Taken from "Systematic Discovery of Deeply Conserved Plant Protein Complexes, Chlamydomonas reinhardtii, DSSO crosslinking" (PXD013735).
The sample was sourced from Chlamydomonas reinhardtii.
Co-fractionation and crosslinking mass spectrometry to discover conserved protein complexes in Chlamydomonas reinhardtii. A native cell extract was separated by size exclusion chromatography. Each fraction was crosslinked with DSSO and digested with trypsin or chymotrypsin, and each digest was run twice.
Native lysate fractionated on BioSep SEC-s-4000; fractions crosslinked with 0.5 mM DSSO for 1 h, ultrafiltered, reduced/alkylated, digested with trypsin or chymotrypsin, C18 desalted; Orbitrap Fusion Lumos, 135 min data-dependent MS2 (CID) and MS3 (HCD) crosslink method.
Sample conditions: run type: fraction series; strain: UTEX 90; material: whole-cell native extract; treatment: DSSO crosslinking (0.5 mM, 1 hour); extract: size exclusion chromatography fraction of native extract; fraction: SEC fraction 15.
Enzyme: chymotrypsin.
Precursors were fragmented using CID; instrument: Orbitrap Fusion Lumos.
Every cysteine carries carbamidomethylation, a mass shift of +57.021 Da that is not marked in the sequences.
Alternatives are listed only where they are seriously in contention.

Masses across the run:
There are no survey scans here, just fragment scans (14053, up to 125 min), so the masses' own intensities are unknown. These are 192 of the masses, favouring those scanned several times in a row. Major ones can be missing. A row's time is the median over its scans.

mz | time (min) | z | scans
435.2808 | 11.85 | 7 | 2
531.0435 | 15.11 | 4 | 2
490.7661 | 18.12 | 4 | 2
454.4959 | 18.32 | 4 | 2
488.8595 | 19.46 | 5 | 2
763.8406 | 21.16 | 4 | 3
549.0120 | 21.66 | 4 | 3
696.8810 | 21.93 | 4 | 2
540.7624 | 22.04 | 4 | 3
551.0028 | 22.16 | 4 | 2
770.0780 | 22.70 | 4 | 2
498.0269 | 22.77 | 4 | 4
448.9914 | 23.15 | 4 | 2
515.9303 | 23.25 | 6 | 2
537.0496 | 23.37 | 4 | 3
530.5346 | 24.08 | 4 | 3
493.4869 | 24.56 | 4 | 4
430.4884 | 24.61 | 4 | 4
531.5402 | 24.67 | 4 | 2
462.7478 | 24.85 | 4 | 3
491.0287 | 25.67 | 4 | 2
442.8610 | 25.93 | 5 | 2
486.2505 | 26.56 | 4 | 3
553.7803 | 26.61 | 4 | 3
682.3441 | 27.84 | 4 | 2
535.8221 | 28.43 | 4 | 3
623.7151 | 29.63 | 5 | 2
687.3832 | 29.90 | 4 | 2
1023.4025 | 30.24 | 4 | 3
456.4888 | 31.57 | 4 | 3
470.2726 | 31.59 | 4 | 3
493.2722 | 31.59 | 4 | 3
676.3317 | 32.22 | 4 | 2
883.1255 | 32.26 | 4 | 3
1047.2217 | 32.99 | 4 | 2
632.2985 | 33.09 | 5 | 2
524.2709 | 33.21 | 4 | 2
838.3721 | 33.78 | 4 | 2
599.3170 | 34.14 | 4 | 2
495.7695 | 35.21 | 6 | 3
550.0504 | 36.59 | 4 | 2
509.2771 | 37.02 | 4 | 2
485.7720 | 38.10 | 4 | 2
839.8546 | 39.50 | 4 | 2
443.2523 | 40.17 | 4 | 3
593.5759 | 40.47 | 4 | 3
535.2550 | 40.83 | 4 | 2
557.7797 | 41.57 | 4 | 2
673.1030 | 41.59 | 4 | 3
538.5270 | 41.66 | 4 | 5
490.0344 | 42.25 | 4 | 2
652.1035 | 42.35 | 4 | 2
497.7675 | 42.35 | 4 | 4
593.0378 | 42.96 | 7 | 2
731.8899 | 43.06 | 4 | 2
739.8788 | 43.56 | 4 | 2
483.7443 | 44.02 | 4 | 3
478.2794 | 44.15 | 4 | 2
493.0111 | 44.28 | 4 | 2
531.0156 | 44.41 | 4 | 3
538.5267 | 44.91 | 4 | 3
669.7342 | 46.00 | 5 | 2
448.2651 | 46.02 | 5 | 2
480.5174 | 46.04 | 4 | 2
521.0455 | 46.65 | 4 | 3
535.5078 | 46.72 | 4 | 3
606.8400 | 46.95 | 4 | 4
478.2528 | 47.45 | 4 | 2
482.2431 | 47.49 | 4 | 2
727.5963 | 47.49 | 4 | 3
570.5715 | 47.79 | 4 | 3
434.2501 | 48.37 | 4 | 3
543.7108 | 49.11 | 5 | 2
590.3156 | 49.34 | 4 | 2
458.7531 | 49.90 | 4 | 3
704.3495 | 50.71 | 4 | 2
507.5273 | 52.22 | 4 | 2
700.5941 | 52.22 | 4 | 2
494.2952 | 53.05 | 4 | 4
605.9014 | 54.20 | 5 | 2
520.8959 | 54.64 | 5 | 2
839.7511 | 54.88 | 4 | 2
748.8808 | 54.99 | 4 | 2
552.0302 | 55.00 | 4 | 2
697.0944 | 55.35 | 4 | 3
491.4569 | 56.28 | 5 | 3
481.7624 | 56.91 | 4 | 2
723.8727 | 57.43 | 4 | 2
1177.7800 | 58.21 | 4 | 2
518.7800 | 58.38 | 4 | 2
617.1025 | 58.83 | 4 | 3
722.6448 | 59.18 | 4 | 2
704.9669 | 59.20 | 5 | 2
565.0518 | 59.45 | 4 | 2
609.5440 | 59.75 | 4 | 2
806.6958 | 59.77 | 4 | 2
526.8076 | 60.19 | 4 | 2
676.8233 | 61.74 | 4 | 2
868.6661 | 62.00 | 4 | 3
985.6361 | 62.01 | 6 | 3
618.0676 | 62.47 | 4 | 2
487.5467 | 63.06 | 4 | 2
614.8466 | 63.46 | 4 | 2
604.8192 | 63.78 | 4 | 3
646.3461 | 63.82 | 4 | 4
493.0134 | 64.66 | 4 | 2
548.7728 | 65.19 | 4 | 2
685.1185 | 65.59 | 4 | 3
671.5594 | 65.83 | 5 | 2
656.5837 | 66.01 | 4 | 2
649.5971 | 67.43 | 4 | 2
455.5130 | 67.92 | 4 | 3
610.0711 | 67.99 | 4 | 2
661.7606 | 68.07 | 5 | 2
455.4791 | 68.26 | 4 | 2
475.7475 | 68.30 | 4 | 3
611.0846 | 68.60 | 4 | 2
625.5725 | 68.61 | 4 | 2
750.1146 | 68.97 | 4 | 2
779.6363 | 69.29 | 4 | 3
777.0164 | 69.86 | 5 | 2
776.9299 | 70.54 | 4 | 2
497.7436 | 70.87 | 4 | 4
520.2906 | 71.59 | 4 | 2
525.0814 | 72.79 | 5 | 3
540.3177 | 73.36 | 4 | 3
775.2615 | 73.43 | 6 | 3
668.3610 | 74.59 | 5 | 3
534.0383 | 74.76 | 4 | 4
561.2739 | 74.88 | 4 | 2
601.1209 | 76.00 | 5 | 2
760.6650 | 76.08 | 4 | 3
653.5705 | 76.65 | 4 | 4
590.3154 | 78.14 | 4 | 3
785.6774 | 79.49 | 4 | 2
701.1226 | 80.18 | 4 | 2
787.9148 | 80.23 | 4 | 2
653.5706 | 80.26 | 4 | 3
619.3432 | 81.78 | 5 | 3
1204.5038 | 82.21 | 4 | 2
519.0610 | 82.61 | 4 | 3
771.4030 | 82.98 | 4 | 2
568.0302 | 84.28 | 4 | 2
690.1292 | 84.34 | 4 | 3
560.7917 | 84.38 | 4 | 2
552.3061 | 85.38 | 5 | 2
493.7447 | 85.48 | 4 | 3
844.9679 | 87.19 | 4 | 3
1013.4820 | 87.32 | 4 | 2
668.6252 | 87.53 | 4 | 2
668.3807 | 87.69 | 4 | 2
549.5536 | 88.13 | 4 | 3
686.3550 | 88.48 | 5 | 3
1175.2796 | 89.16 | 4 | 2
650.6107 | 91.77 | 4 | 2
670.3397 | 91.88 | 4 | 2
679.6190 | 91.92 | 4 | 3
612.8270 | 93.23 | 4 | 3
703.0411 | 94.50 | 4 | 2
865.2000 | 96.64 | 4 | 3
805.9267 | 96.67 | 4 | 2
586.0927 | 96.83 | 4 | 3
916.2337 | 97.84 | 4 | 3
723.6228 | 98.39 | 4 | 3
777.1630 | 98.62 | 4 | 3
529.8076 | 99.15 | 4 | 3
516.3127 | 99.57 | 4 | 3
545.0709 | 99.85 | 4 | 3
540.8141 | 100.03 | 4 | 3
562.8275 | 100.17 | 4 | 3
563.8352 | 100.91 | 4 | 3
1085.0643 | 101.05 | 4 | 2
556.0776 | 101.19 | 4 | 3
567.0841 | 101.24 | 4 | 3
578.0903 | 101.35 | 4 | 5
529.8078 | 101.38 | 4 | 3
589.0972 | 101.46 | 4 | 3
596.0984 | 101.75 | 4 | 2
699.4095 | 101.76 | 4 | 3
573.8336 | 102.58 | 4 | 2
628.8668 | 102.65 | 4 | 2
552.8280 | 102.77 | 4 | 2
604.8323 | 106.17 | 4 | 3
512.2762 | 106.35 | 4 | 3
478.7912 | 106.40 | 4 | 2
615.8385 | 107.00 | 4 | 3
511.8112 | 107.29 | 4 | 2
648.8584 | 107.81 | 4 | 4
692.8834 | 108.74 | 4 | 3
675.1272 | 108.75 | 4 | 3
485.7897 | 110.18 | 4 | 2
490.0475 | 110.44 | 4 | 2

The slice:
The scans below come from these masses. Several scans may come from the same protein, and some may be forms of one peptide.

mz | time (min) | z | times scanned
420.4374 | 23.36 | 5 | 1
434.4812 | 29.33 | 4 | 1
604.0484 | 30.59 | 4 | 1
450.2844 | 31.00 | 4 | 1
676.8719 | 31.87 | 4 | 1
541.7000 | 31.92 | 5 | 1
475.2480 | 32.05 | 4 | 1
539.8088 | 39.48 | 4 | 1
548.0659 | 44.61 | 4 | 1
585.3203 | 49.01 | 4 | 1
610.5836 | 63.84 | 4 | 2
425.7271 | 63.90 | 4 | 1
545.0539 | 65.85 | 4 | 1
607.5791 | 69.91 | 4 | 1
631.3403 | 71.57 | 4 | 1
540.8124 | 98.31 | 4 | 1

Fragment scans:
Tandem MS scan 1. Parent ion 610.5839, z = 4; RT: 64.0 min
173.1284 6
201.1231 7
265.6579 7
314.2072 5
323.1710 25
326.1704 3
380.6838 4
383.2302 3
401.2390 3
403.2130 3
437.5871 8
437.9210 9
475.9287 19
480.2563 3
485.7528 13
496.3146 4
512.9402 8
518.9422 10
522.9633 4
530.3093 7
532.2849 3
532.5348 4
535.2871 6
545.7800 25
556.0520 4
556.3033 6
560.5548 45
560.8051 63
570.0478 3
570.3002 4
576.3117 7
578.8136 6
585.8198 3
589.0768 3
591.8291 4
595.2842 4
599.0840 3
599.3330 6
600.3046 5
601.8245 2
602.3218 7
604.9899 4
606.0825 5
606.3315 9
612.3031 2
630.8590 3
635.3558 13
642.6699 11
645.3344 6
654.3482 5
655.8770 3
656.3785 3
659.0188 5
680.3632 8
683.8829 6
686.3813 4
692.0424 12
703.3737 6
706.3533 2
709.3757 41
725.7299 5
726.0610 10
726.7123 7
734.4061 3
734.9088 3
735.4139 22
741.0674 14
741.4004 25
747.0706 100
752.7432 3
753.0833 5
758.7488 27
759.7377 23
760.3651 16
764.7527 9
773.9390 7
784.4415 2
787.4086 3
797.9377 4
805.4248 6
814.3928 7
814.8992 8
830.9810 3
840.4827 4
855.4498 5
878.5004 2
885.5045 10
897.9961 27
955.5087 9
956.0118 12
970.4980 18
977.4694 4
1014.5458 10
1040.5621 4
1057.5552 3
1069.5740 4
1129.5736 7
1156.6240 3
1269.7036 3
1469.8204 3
Suggested sequence: SIISIKQDEDKIVPIDDHKVF, 99%
From: Proteasome subunit beta (CHLRE_14g610950v5, A8JAI8)
Assigned peaks: 530.3093 [y4], 265.6579 [y4++], 645.3344 [y5], 323.1710 [y5++], 760.3651 [y6], 380.6838 [y6++], 970.4980 [y8], 485.7528 [y8++], 1069.5740 [y9], 535.2871 [y9++], 591.8291 [y10++], 655.8770 [y11++], 437.5871 [y11+++], 475.9287 [y12+++], 518.9422 [y13+++], 642.6699 [y16+++], 680.3632 [y17+++], 709.3757 [y18+++], 532.2849 [y18++++], 747.0706 [y19+++], 560.5548 [y19++++], 201.1231 [b2], 314.2072 [b3], 401.2390 [b4], 885.5045 [b8], 1014.5458 [b9], 1129.5736 [b10], 1469.8204 [b13], 735.4139 [b13++], 522.9633 [b14+++], 840.4827 [b15++], 897.9961 [b16++], 955.5087 [b17++], 725.7299 [b19+++], 758.7488 [b20+++], 383.2302 [b4-H2O], 496.3146 [b5-H2O], 173.1284 [a2], 606.0825 [prec-H2O++++], 606.3315 [prec-NH3++++], 326.1704 [int(PID)], 480.2563 [int(DHKV)], 706.3533 [int(PIDDHK)], 437.9210 [y11+++ 13C], 532.5348 [y18++++ 13C], 560.8051 [y19++++ 13C], 656.3785 [y11++ 13C], 726.0610 [b19+++ 13C], 956.0118 [b17++ 13C]

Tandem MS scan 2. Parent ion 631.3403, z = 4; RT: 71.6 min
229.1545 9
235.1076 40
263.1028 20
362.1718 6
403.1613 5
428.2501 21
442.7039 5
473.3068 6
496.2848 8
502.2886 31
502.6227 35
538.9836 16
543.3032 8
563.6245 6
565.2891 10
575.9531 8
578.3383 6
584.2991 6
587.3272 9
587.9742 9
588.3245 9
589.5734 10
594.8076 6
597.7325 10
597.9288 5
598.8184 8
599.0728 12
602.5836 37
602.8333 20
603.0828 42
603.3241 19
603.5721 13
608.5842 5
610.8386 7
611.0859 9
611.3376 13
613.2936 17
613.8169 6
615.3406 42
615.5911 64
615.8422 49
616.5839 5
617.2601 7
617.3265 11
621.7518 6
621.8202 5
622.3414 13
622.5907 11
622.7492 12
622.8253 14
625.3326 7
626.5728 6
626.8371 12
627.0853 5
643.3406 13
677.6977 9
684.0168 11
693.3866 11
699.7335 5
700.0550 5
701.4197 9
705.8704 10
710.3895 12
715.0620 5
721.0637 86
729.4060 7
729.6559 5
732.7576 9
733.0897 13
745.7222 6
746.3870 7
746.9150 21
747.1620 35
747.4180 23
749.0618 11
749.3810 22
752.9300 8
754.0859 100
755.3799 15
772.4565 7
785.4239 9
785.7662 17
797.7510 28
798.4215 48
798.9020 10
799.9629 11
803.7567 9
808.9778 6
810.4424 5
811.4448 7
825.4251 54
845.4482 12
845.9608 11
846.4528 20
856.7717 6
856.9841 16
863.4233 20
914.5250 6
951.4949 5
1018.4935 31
Suggested sequence: DFVSQRVADLSRM[Oxidation]KTAIDNVKL, 99%
From: FAS1 domain-containing protein (CHLRE_09g394200v5, A0A2K3DDA0)
Assigned peaks: 473.3068 [y4], 701.4197 [y6], 772.4565 [y7], 752.9300 [y13++], 502.2886 [y13+++], 810.4424 [y14++], 845.9608 [y15++], 721.0637 [y19+++], 754.0859 [y20+++], 602.5836 [y21++++], 263.1028 [b2], 362.1718 [b3], 1018.4935 [b9], 825.4251 [b14++], 584.2991 [b15+++], 684.0168 [b18+++], 797.7510 [b21+++], 428.2501 [y8-H2O++], 235.1076 [a2], 615.3406 [prec-CH4SO++++], 626.8371 [prec-H2O++++], 627.0853 [prec-NH3++++], 502.6227 [y13+++ 13C], 602.8333 [y21++++ 13C], 603.0828 [y21++++ 13C2], 615.5911 [prec-CH4SO++++ 13C], 615.8422 [prec-CH4SO++++ 13C2]

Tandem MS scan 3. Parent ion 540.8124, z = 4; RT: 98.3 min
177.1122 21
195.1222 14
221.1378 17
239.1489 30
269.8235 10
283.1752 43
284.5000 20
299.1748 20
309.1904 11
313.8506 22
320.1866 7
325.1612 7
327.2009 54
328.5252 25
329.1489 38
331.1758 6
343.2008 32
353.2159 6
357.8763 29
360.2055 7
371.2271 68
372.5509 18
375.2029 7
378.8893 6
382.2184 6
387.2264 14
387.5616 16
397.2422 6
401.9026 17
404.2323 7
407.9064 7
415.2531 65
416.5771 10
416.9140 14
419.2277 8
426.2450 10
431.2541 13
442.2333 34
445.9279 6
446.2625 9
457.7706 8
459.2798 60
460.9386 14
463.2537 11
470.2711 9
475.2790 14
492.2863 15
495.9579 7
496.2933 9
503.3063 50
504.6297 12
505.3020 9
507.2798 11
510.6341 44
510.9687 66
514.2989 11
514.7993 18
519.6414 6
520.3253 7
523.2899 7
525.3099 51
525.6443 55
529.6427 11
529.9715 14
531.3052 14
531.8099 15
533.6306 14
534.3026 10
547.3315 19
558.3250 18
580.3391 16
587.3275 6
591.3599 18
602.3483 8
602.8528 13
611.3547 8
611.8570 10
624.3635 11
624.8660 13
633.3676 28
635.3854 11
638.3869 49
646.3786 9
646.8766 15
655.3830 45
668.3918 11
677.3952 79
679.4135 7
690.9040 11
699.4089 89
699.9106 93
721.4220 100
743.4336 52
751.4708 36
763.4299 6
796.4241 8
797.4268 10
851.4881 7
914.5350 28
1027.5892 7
Suggested sequence: unknown

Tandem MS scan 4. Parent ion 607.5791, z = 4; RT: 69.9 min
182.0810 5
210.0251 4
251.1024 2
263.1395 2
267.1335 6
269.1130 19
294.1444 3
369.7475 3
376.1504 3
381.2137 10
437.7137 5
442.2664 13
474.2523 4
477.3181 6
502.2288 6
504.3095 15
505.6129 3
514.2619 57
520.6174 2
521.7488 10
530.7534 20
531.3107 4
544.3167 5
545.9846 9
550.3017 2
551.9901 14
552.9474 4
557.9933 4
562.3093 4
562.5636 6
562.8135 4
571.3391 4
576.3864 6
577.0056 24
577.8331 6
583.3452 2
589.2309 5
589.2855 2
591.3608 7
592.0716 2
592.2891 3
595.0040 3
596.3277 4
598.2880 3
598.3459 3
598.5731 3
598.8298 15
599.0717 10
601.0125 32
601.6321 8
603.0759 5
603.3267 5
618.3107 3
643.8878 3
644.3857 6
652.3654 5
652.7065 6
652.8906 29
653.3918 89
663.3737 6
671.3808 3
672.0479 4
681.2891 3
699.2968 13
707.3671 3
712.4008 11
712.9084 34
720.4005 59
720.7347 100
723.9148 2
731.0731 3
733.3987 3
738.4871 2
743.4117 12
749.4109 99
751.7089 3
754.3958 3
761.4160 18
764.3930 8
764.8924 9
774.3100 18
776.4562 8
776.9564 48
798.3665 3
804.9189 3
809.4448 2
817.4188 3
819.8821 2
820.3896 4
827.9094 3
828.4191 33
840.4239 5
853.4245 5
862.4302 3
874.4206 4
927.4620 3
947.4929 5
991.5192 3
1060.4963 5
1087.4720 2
Suggested sequence: HLIIVQDGDPTKKIAVPEGFSY, 99%
From: UDP-arabinopyranose mutase (EZY11, A2PZC2)
Assigned peaks: 182.0810 [y1], 269.1130 [y2], 699.2968 [y6], 798.3665 [y7], 804.9189 [y15++], 862.4302 [y16++], 477.3181 [b4], 576.3864 [b5], 991.5192 [b9], 577.0056 [b16+++], 652.3654 [b18+++], 671.3808 [b19+++], 720.4005 [b20+++], 749.4109 [b21+++], 251.1024 [y2-H2O], 681.2891 [y6-H2O], 853.4245 [y16-H2O++], 603.0759 [prec-H2O++++], 603.3267 [prec-NH3++++], 720.7347 [b20+++ 13C]

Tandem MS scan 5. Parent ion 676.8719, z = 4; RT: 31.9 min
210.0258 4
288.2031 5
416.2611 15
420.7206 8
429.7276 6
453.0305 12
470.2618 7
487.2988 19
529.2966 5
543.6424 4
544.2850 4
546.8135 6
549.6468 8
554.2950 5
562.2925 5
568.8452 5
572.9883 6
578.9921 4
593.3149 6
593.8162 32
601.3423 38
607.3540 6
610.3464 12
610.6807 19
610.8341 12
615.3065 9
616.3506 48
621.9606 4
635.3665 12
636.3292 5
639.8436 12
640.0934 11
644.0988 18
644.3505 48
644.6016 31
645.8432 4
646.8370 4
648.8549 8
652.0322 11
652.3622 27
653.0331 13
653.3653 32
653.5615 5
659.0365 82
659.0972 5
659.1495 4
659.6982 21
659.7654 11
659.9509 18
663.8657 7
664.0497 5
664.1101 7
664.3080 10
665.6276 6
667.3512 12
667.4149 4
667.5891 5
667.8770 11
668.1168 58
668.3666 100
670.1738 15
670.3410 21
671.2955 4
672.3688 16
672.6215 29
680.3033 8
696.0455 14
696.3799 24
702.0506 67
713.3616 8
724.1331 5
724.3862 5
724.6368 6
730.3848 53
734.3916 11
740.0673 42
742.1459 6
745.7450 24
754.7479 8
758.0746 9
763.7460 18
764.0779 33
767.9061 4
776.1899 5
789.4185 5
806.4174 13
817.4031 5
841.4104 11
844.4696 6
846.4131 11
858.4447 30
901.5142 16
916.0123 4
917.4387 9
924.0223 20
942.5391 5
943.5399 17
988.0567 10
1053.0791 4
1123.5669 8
Suggested sequence: GIAIDHRRRNKSLESLQENAQRL, 90%
From: 60S ribosomal protein L13 (CHLRE_14g630100v5, A8IUV7)
Assigned peaks: 288.2031 [y2], 416.2611 [y3], 487.2988 [y4], 601.3423 [y5], 730.3848 [y6], 858.4447 [y7], 429.7276 [y7++], 745.7450 [y18+++], 470.2618 [b5], 549.6468 [b14+++], 924.0223 [b16++], 616.3506 [b16+++], 988.0567 [b17++], 659.0365 [b17+++], 702.0506 [b18+++], 740.0673 [b19+++], 763.7460 [b20+++], 713.3616 [y6-NH3], 841.4104 [y7-NH3], 420.7206 [y7-H2O++], 901.5142 [b8-H2O], 672.3688 [prec-H2O++++], 672.6215 [prec-NH3++++], 764.0779 [b20+++ 13C]

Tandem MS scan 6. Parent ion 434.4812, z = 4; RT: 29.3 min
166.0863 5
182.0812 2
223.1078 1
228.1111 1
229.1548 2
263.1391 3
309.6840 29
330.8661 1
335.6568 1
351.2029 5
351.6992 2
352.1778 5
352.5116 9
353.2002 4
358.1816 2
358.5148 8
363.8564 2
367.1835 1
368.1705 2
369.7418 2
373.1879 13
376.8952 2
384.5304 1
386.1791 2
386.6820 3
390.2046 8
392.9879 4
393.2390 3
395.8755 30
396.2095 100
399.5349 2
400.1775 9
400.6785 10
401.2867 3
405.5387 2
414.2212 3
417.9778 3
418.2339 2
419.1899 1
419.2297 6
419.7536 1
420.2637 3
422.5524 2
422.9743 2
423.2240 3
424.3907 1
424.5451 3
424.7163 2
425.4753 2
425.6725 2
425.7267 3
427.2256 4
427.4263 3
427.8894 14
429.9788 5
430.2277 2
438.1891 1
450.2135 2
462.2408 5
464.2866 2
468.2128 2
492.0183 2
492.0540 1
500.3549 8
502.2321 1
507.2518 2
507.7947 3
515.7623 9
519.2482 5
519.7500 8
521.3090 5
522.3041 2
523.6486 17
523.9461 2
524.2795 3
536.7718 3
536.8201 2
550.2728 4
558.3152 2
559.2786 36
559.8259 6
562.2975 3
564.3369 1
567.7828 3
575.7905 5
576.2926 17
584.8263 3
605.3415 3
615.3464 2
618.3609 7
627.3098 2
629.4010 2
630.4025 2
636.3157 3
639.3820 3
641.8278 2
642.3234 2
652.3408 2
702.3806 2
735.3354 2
Suggested sequence: RRNGTGPAGYSPGIGKF, 90%
From: Chlorophyll a-b binding protein, chloroplastic (lhcb5, Q9FEK6)
Assigned peaks: 166.0863 [y1], 351.2029 [y3], 464.2866 [y4], 521.3090 [y5], 618.3609 [y6], 309.6840 [y6++], 353.2002 [y7++], 515.7623 [b10++], 559.2786 [b11++], 373.1879 [b11+++], 405.5387 [b12+++], 636.3157 [b13++], 424.5451 [b13+++], 462.2408 [b14+++], 523.9461 [b16+++], 425.7267 [y8-H2O++], 507.2518 [b10-NH3++], 550.2728 [b11-H2O++], 627.3098 [b13-H2O++], 429.9788 [prec-H2O++++], 430.2277 [prec-NH3++++], 524.2795 [b16+++ 13C]

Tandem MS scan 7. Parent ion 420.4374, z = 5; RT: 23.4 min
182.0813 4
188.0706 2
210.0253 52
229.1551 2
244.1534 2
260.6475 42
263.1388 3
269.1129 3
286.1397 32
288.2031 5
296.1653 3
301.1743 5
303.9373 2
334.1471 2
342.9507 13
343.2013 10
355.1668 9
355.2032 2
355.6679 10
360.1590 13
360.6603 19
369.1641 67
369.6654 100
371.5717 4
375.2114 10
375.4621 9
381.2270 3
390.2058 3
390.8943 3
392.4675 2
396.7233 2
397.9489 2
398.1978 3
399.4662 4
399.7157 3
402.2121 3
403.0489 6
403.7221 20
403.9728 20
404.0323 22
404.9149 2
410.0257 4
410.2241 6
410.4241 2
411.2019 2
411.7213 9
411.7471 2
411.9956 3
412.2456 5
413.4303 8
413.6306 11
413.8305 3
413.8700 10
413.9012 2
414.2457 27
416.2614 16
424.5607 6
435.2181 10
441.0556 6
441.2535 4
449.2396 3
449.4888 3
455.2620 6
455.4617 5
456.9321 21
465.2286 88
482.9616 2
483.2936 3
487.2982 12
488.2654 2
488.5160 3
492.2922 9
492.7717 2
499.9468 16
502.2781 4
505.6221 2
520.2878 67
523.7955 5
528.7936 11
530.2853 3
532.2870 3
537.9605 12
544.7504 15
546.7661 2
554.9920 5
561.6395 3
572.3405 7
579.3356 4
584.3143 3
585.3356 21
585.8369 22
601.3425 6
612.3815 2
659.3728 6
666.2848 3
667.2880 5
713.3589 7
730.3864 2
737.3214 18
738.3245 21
Against scan 5, this peptide measures about 606.31 Da lighter. Shared peaks include scan 5's y2, y3, y4, y5 and y6. Moved by the same mass, divided by the ion's charge: that scan's b16+++ to 414.2457 (b10+++ here), b17+++ to 456.9321 (b11+++ here), b18+++ to 499.9468 (b12+++ here), b19+++ to 537.9605 (b13+++ here), b20+++ to 561.6395 (b14+++ here).
Suggested sequence: RRRNKSLESLQENAQRL, 80%; else something else, 20%
From: 60S ribosomal protein L13 (CHLRE_14g630100v5, A8IUV7), if the peptide is right
Assigned peaks: 288.2031 [y2], 416.2614 [y3], 487.2982 [y4], 244.1534 [y4++], 601.3425 [y5], 301.1743 [y5++], 730.3864 [y6], 414.2457 [b10+++], 456.9321 [b11+++], 499.9468 [b12+++], 537.9605 [b13+++], 561.6395 [b14+++], 584.3143 [y5-NH3], 713.3589 [y6-NH3]

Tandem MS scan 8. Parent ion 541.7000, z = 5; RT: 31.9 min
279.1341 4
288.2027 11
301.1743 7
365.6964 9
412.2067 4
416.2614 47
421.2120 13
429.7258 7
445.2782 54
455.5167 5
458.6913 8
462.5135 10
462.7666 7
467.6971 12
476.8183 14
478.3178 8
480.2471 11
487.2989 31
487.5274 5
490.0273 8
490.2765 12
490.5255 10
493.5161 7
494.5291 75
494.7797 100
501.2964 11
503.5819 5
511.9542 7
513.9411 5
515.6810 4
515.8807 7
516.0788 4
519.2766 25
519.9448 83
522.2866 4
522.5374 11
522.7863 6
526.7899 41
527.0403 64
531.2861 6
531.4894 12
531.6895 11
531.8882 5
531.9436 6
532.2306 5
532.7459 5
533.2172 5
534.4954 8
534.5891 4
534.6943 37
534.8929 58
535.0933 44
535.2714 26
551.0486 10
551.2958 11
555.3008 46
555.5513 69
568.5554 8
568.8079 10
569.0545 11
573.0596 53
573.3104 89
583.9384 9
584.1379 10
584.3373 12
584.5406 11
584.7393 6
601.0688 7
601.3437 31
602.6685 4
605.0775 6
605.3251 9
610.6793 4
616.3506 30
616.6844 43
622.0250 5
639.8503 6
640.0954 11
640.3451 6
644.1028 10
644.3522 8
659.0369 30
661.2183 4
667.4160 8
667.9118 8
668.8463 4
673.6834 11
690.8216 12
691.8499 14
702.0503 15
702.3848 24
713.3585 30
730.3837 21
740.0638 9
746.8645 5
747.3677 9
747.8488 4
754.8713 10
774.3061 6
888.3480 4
The same neutral mass as scan 5, in a different charge state and at about the same time. The peaks in common include that scan's b18+++, b19+++, y2, y3, y4, y5, y6 and y7++.
Suggested sequence: GIAIDHRRRNKSLESLQENAQRL, 90%
From: 60S ribosomal protein L13 (CHLRE_14g630100v5, A8IUV7)
Assigned peaks: 288.2027 [y2], 416.2614 [y3], 487.2989 [y4], 601.3437 [y5], 301.1743 [y5++], 730.3837 [y6], 365.6964 [y6++], 429.7258 [y7++], 616.3506 [b16+++], 659.0369 [b17+++], 702.0503 [b18+++], 740.0638 [b19+++], 713.3585 [y6-NH3], 421.2120 [y7-NH3++], 616.6844 [b16+++ 13C], 702.3848 [b18+++ 13C]

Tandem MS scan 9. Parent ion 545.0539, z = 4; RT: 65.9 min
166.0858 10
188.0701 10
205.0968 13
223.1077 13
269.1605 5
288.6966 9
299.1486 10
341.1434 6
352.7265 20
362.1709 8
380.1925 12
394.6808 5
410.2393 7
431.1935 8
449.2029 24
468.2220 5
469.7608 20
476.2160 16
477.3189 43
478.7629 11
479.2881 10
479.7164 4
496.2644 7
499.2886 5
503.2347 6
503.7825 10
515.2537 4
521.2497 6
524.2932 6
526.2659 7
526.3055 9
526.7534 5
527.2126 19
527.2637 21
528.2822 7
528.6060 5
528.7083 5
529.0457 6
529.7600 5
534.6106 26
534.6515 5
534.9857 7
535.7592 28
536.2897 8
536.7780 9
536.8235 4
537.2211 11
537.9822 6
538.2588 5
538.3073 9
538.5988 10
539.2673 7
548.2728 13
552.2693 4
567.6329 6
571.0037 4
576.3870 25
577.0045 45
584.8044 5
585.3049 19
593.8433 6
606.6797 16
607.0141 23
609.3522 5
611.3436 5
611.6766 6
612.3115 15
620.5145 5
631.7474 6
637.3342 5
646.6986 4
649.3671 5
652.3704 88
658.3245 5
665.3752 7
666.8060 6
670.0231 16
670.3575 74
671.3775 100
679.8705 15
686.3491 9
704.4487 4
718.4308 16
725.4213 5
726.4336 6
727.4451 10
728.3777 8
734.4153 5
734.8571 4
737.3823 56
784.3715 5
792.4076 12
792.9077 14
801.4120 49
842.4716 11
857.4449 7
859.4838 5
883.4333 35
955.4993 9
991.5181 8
Against scan 4, this peptide measures about 250.10 Da lighter. Recurring here: that scan's b4, b5, b9, b16+++, b18+++ and b19+++. Moved by the same mass, divided by the ion's charge: scan 4's y6 to 449.2029 (y4 here), y7 to 548.2728 (y5 here), y15++ to 679.8705 (y13++ here), y16++ to 737.3823 (y14++ here).
Suggested sequence: HLIIVQDGDPTKKIAVPEGF, 99%
From: UDP-arabinopyranose mutase (EZY11, A2PZC2)
Assigned peaks: 166.0858 [y1], 223.1077 [y2], 449.2029 [y4], 548.2728 [y5], 593.8433 [y11++], 679.8705 [y13++], 737.3823 [y14++], 801.4120 [y15++], 534.6106 [y15+++], 567.6329 [y16+++], 477.3189 [b4], 576.3870 [b5], 288.6966 [b5++], 704.4487 [b6], 352.7265 [b6++], 410.2393 [b7++], 991.5181 [b9], 496.2644 [b9++], 577.0045 [b16+++], 609.3522 [b17+++], 652.3704 [b18+++], 671.3775 [b19+++], 205.0968 [y2-H2O], 431.1935 [y4-H2O], 842.4716 [y8-H2O], 728.3777 [y14-H2O++], 792.4076 [y15-H2O++], 792.9077 [y15-H2O++ 13C]

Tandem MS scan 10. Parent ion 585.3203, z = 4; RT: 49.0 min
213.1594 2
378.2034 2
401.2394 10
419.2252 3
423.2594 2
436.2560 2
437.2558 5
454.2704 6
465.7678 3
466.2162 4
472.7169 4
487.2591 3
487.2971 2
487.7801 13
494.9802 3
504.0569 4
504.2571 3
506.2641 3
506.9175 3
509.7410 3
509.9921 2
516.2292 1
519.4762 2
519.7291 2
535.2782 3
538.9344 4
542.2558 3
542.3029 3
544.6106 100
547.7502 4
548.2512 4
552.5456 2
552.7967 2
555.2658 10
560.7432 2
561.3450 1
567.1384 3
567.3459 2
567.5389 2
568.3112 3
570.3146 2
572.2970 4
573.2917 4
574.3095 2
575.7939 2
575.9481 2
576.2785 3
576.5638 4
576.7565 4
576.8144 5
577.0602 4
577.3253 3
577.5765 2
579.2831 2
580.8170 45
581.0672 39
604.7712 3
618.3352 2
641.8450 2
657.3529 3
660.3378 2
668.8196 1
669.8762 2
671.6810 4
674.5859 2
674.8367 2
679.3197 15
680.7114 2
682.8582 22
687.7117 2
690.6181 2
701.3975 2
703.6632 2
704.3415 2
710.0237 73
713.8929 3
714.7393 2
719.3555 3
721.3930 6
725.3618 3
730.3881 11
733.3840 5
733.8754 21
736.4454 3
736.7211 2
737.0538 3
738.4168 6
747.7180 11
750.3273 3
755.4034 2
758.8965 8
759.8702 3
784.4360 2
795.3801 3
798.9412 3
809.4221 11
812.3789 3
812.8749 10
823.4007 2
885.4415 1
Suggested sequence: NVRVLPGHTPGQVVEHMQRAL, 90%
From: Peptidase M20 dimerisation domain-containing protein (CHLRE_12g508500v5, A8IKB4)
Assigned peaks: 487.2971 [y4], 618.3352 [y5], 755.4034 [y6], 378.2034 [y6++], 682.8582 [y12++], 733.3840 [y13++], 736.4454 [b7], 437.2558 [b8++], 487.7801 [b9++], 574.3095 [b16+++], 669.8762 [b13-NH3++], 580.8170 [prec-H2O++++], 581.0672 [prec-NH3++++]

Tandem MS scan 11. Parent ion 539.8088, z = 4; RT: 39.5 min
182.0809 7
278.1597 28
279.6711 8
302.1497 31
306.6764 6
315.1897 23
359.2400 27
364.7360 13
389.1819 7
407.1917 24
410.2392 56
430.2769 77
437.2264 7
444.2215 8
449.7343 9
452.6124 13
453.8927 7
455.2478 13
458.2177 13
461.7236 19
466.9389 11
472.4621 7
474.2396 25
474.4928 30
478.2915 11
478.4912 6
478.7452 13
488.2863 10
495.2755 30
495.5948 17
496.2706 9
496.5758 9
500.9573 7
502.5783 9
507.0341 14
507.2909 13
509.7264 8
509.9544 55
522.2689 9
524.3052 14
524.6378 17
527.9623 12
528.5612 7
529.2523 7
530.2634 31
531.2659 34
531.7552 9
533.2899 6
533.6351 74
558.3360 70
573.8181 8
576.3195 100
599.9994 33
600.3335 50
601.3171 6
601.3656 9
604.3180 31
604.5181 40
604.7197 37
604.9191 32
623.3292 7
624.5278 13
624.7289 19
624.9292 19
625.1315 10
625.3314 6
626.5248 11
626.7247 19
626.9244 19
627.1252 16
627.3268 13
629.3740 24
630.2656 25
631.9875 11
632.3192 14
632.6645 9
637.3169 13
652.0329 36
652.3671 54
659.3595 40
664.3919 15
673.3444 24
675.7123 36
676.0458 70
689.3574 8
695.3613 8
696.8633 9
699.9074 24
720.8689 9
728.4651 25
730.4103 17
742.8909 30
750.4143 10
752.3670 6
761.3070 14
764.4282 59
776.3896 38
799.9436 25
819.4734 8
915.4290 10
Suggested sequence: KTSLSKEVRGAAVAEAQARAL, 90%
From: polyribonucleotide nucleotidyltransferase (PNP, Q1G2Y1)
Assigned peaks: 359.2400 [y3], 430.2769 [y4], 558.3360 [y5], 279.6711 [y5++], 629.3740 [y6], 315.1897 [y6++], 410.2392 [b12+++], 664.3919 [b13++], 699.9074 [b14++], 466.9389 [b14+++], 764.4282 [b15++], 509.9544 [b15+++], 799.9436 [b16++], 533.6351 [b16+++], 576.3195 [b17+++], 599.9994 [b18+++], 652.0329 [b19+++], 675.7123 [b20+++], 306.6764 [y6-NH3++], 600.3335 [b18+++ 13C], 652.3671 [b19+++ 13C], 676.0458 [b20+++ 13C]

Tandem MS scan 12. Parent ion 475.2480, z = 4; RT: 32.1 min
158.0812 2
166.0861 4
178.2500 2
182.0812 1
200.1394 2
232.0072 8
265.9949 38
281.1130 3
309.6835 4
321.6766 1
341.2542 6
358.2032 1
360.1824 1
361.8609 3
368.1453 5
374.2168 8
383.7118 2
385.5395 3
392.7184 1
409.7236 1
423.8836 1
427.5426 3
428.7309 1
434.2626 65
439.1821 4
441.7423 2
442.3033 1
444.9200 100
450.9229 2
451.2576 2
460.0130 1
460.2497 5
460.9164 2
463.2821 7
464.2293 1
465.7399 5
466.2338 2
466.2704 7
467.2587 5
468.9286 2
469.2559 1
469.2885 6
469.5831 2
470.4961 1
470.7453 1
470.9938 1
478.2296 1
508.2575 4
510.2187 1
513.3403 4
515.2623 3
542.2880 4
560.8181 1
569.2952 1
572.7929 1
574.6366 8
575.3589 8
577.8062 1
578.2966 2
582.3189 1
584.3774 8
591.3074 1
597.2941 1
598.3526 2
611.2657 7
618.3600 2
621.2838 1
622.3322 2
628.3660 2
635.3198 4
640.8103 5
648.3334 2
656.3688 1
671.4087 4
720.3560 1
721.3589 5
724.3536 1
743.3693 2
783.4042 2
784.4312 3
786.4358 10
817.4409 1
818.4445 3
Against scan 6, the neutral mass is about 163.07 Da heavier. Recurring here: scan 6's y1, y6 and y6++. Shifted by that mass, divided by the ion's charge: scan 6's b10++ to 597.2941 (b11++ here), b11++ to 640.8103 (b12++ here), b11+++ to 427.5426 (b12+++ here), b16+++ to 578.2966 (b17+++ here).
Suggested sequence: YRRNGTGPAGYSPGIGKF, 60%; else something else, 40%
From: Chlorophyll a-b binding protein, chloroplastic (lhcb5, Q9FEK6), if the peptide is right
Assigned peaks: 166.0861 [y1], 618.3600 [y6], 309.6835 [y6++], 597.2941 [b11++], 640.8103 [b12++], 427.5426 [b12+++], 578.2966 [b17+++], 470.7453 [prec-H2O++++], 470.9938 [prec-NH3++++]

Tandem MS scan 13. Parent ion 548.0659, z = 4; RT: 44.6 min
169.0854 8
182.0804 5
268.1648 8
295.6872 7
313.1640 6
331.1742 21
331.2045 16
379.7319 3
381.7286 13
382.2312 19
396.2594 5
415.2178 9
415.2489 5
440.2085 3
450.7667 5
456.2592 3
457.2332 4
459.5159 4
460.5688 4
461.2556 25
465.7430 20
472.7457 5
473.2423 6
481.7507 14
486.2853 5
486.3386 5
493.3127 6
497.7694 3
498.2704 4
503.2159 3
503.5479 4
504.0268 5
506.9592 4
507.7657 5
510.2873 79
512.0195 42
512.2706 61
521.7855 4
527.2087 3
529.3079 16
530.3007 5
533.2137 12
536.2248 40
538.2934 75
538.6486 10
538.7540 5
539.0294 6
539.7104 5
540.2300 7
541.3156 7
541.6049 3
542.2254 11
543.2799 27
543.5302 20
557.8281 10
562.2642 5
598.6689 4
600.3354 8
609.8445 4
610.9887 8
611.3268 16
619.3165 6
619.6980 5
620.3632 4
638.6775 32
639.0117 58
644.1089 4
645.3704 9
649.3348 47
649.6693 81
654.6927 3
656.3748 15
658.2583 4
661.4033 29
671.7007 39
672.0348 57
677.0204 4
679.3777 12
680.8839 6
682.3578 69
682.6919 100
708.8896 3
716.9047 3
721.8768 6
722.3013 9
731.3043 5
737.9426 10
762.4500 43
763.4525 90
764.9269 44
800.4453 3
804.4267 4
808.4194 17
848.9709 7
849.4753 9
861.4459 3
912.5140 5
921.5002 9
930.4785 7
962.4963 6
Suggested sequence: KVPAPPAPAAAEASGIPRKVVY, 90%
From: D-lactate dehydrogenase (cytochrome) (CHLRE_06g288700v5, A8J2E9)
Assigned peaks: 182.0804 [y1], 609.8445 [y11++], 645.3704 [y12++], 680.8839 [y13++], 764.9269 [y15++], 510.2873 [y15+++], 800.4453 [y16++], 848.9709 [y17++], 598.6689 [y18+++], 654.6927 [y20+++], 396.2594 [b4], 493.3127 [b5], 295.6872 [b6++], 661.4033 [b7], 331.2045 [b7++], 379.7319 [b8++], 415.2489 [b9++], 450.7667 [b10++], 486.2853 [b11++], 849.4753 [y17++ 13C]

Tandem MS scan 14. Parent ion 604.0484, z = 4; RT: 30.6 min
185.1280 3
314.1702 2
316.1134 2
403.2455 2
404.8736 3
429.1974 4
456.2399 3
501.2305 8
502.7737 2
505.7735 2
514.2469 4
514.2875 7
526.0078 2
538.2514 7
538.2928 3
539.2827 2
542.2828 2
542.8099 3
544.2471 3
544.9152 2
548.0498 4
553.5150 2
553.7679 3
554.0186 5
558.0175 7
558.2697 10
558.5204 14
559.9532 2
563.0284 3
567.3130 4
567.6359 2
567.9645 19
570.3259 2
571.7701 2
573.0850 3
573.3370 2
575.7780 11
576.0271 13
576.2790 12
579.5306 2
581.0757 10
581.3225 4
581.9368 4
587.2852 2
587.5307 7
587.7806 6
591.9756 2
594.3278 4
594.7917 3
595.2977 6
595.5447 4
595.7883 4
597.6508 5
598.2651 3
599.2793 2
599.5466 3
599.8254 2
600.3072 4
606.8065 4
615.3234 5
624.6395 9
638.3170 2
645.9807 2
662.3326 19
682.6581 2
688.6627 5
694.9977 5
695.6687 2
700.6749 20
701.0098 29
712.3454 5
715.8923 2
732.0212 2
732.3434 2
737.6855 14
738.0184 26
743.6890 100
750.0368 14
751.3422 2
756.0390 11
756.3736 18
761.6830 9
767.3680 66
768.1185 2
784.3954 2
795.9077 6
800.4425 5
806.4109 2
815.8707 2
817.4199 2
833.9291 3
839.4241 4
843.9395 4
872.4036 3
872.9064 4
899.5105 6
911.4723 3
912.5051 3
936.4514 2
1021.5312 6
Suggested sequence: IAEDIKIECEGKTAKECGSKF, 99%
From: Photosystem I reaction center subunit N, chloroplastic (psaN, Q9AXJ2)
Assigned peaks: 598.2651 [y5], 514.2469 [y9++], 606.8065 [y11++], 404.8736 [y11+++], 751.3422 [y13++], 501.2305 [y13+++], 815.8707 [y14++], 544.2471 [y14+++], 872.4036 [y15++], 581.9368 [y15+++], 936.4514 [y16++], 624.6395 [y16+++], 662.3326 [y17+++], 700.6749 [y18+++], 743.6890 [y19+++], 558.0175 [y19++++], 767.3680 [y20+++], 575.7780 [y20++++], 185.1280 [b2], 314.1702 [b3], 429.1974 [b4], 542.2828 [b5], 912.5051 [b8], 843.9395 [b15++], 750.0368 [b20+++], 514.2875 [a5], 599.5466 [prec-H2O++++], 316.1134 [int(AED)], 558.2697 [y19++++ 13C], 558.5204 [y19++++ 13C2], 576.0271 [y20++++ 13C], 576.2790 [y20++++ 13C2], 701.0098 [y18+++ 13C], 872.9064 [y15++ 13C]

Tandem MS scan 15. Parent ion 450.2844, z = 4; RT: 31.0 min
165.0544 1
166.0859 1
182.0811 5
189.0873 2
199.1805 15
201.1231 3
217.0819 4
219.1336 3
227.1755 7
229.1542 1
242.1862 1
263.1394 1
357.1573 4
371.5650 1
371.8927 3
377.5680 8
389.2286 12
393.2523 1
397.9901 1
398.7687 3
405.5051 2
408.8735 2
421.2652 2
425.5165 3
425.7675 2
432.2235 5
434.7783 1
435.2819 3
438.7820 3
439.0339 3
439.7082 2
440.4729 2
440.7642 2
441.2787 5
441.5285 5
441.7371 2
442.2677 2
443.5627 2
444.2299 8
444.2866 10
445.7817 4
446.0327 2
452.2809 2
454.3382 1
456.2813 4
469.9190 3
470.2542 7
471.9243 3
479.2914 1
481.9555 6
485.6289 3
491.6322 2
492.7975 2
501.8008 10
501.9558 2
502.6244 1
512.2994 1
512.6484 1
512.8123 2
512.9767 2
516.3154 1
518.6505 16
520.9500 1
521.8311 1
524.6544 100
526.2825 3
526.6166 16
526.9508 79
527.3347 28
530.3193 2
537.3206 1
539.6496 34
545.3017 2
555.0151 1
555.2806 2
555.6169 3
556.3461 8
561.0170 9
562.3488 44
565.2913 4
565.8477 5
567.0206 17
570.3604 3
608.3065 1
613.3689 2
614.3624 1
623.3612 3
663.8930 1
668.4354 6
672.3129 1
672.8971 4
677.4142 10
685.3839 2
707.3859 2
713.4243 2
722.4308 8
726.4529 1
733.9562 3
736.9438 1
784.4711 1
Suggested sequence: IIKVVDKDGIRTIKTV, 99%
From: Proteasome subunit beta (CHLRE_14g610950v5, A8JAI8)
Assigned peaks: 219.1336 [y2], 444.2866 [y8++], 501.8008 [y9++], 565.8477 [y10++], 377.5680 [y10+++], 623.3612 [y11++], 672.8971 [y12++], 722.4308 [y13++], 481.9555 [y13+++], 524.6544 [y14+++], 562.3488 [y15+++], 227.1755 [b2], 454.3382 [b4], 668.4354 [b6], 398.7687 [b7++], 456.2813 [b8++], 726.4529 [b13++], 527.3347 [b14+++], 561.0170 [b15+++], 201.1231 [y2-H2O], 435.2819 [y8-H2O++], 492.7975 [y9-H2O++], 614.3624 [y11-H2O++], 663.8930 [y12-H2O++], 713.4243 [y13-H2O++], 199.1805 [a2], 445.7817 [prec-H2O++++], 446.0327 [prec-NH3++++], 242.1862 [int(IK)], 442.2677 [int(KVVD)]

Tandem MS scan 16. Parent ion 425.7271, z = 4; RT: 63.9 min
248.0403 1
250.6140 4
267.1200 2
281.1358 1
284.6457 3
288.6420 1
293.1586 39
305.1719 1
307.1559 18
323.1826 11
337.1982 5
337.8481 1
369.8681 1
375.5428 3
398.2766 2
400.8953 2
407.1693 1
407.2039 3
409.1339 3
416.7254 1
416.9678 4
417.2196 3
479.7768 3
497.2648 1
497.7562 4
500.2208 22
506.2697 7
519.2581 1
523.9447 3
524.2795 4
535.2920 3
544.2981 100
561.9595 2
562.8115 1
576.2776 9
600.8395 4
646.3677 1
Suggested sequence: NRNDIERILGDKAW, 90%
From: UDP-arabinopyranose mutase (EZY11, A2PZC2)
Assigned peaks: 519.2581 [y4], 576.2776 [y5], 288.6420 [y5++], 479.7768 [y8++], 544.2981 [y9++], 600.8395 [y10++], 400.8953 [y10+++], 500.2208 [b4], 250.6140 [b4++], 307.1559 [b5++], 506.2697 [b8++], 337.8481 [b8+++], 562.8115 [b9++], 375.5428 [b9+++], 535.2920 [y9-H2O++], 497.2648 [b8-H2O++], 497.7562 [b8-NH3++]

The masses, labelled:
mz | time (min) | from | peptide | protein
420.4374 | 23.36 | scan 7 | RRRNKSLESLQENAQRL (uncertain) | 60S ribosomal protein L13 (A8IUV7), if the peptide is right
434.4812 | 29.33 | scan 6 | RRNGTGPAGYSPGIGKF | lhcb5
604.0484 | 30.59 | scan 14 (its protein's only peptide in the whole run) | IAEDIKIECEGKTAKECGSKF | psaN (rests on one peptide)
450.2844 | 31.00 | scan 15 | IIKVVDKDGIRTIKTV | Proteasome subunit beta (A8JAI8)
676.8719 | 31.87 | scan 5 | GIAIDHRRRNKSLESLQENAQRL | 60S ribosomal protein L13 (A8IUV7)
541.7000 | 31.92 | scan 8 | GIAIDHRRRNKSLESLQENAQRL | 60S ribosomal protein L13 (A8IUV7)
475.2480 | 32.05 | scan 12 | YRRNGTGPAGYSPGIGKF (uncertain) | lhcb5, if the peptide is right
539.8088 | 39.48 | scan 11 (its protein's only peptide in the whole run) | KTSLSKEVRGAAVAEAQARAL | PNP (rests on one peptide)
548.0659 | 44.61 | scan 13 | KVPAPPAPAAAEASGIPRKVVY | D-lactate dehydrogenase (cytochrome) (A8J2E9)
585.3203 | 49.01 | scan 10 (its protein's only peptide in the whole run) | NVRVLPGHTPGQVVEHMQRAL | Peptidase M20 dimerisation domain-containing protein (A8IKB4) (rests on one peptide)
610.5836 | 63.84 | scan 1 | SIISIKQDEDKIVPIDDHKVF | Proteasome subunit beta (A8JAI8)
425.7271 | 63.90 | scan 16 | NRNDIERILGDKAW | EZY11
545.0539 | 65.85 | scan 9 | HLIIVQDGDPTKKIAVPEGF | EZY11
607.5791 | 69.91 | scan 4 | HLIIVQDGDPTKKIAVPEGFSY | EZY11
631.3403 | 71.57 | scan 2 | DFVSQRVADLSRM[Oxidation]KTAIDNVKL | FAS1 domain-containing protein (A0A2K3DDA0)
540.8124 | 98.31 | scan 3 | unassigned | -

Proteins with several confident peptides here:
- Scans 1 and 15: 2 peptides of Proteasome subunit beta (CHLRE_14g610950v5, A8JAI8). These scans cover residues 24-44 and 178-193 of its 193 residues.
- Scans 4, 9 and 16: 3 peptides of UDP-arabinopyranose mutase (EZY11, A2PZC2). These scans cover residues 33-54 and 58-71 of its 344 residues.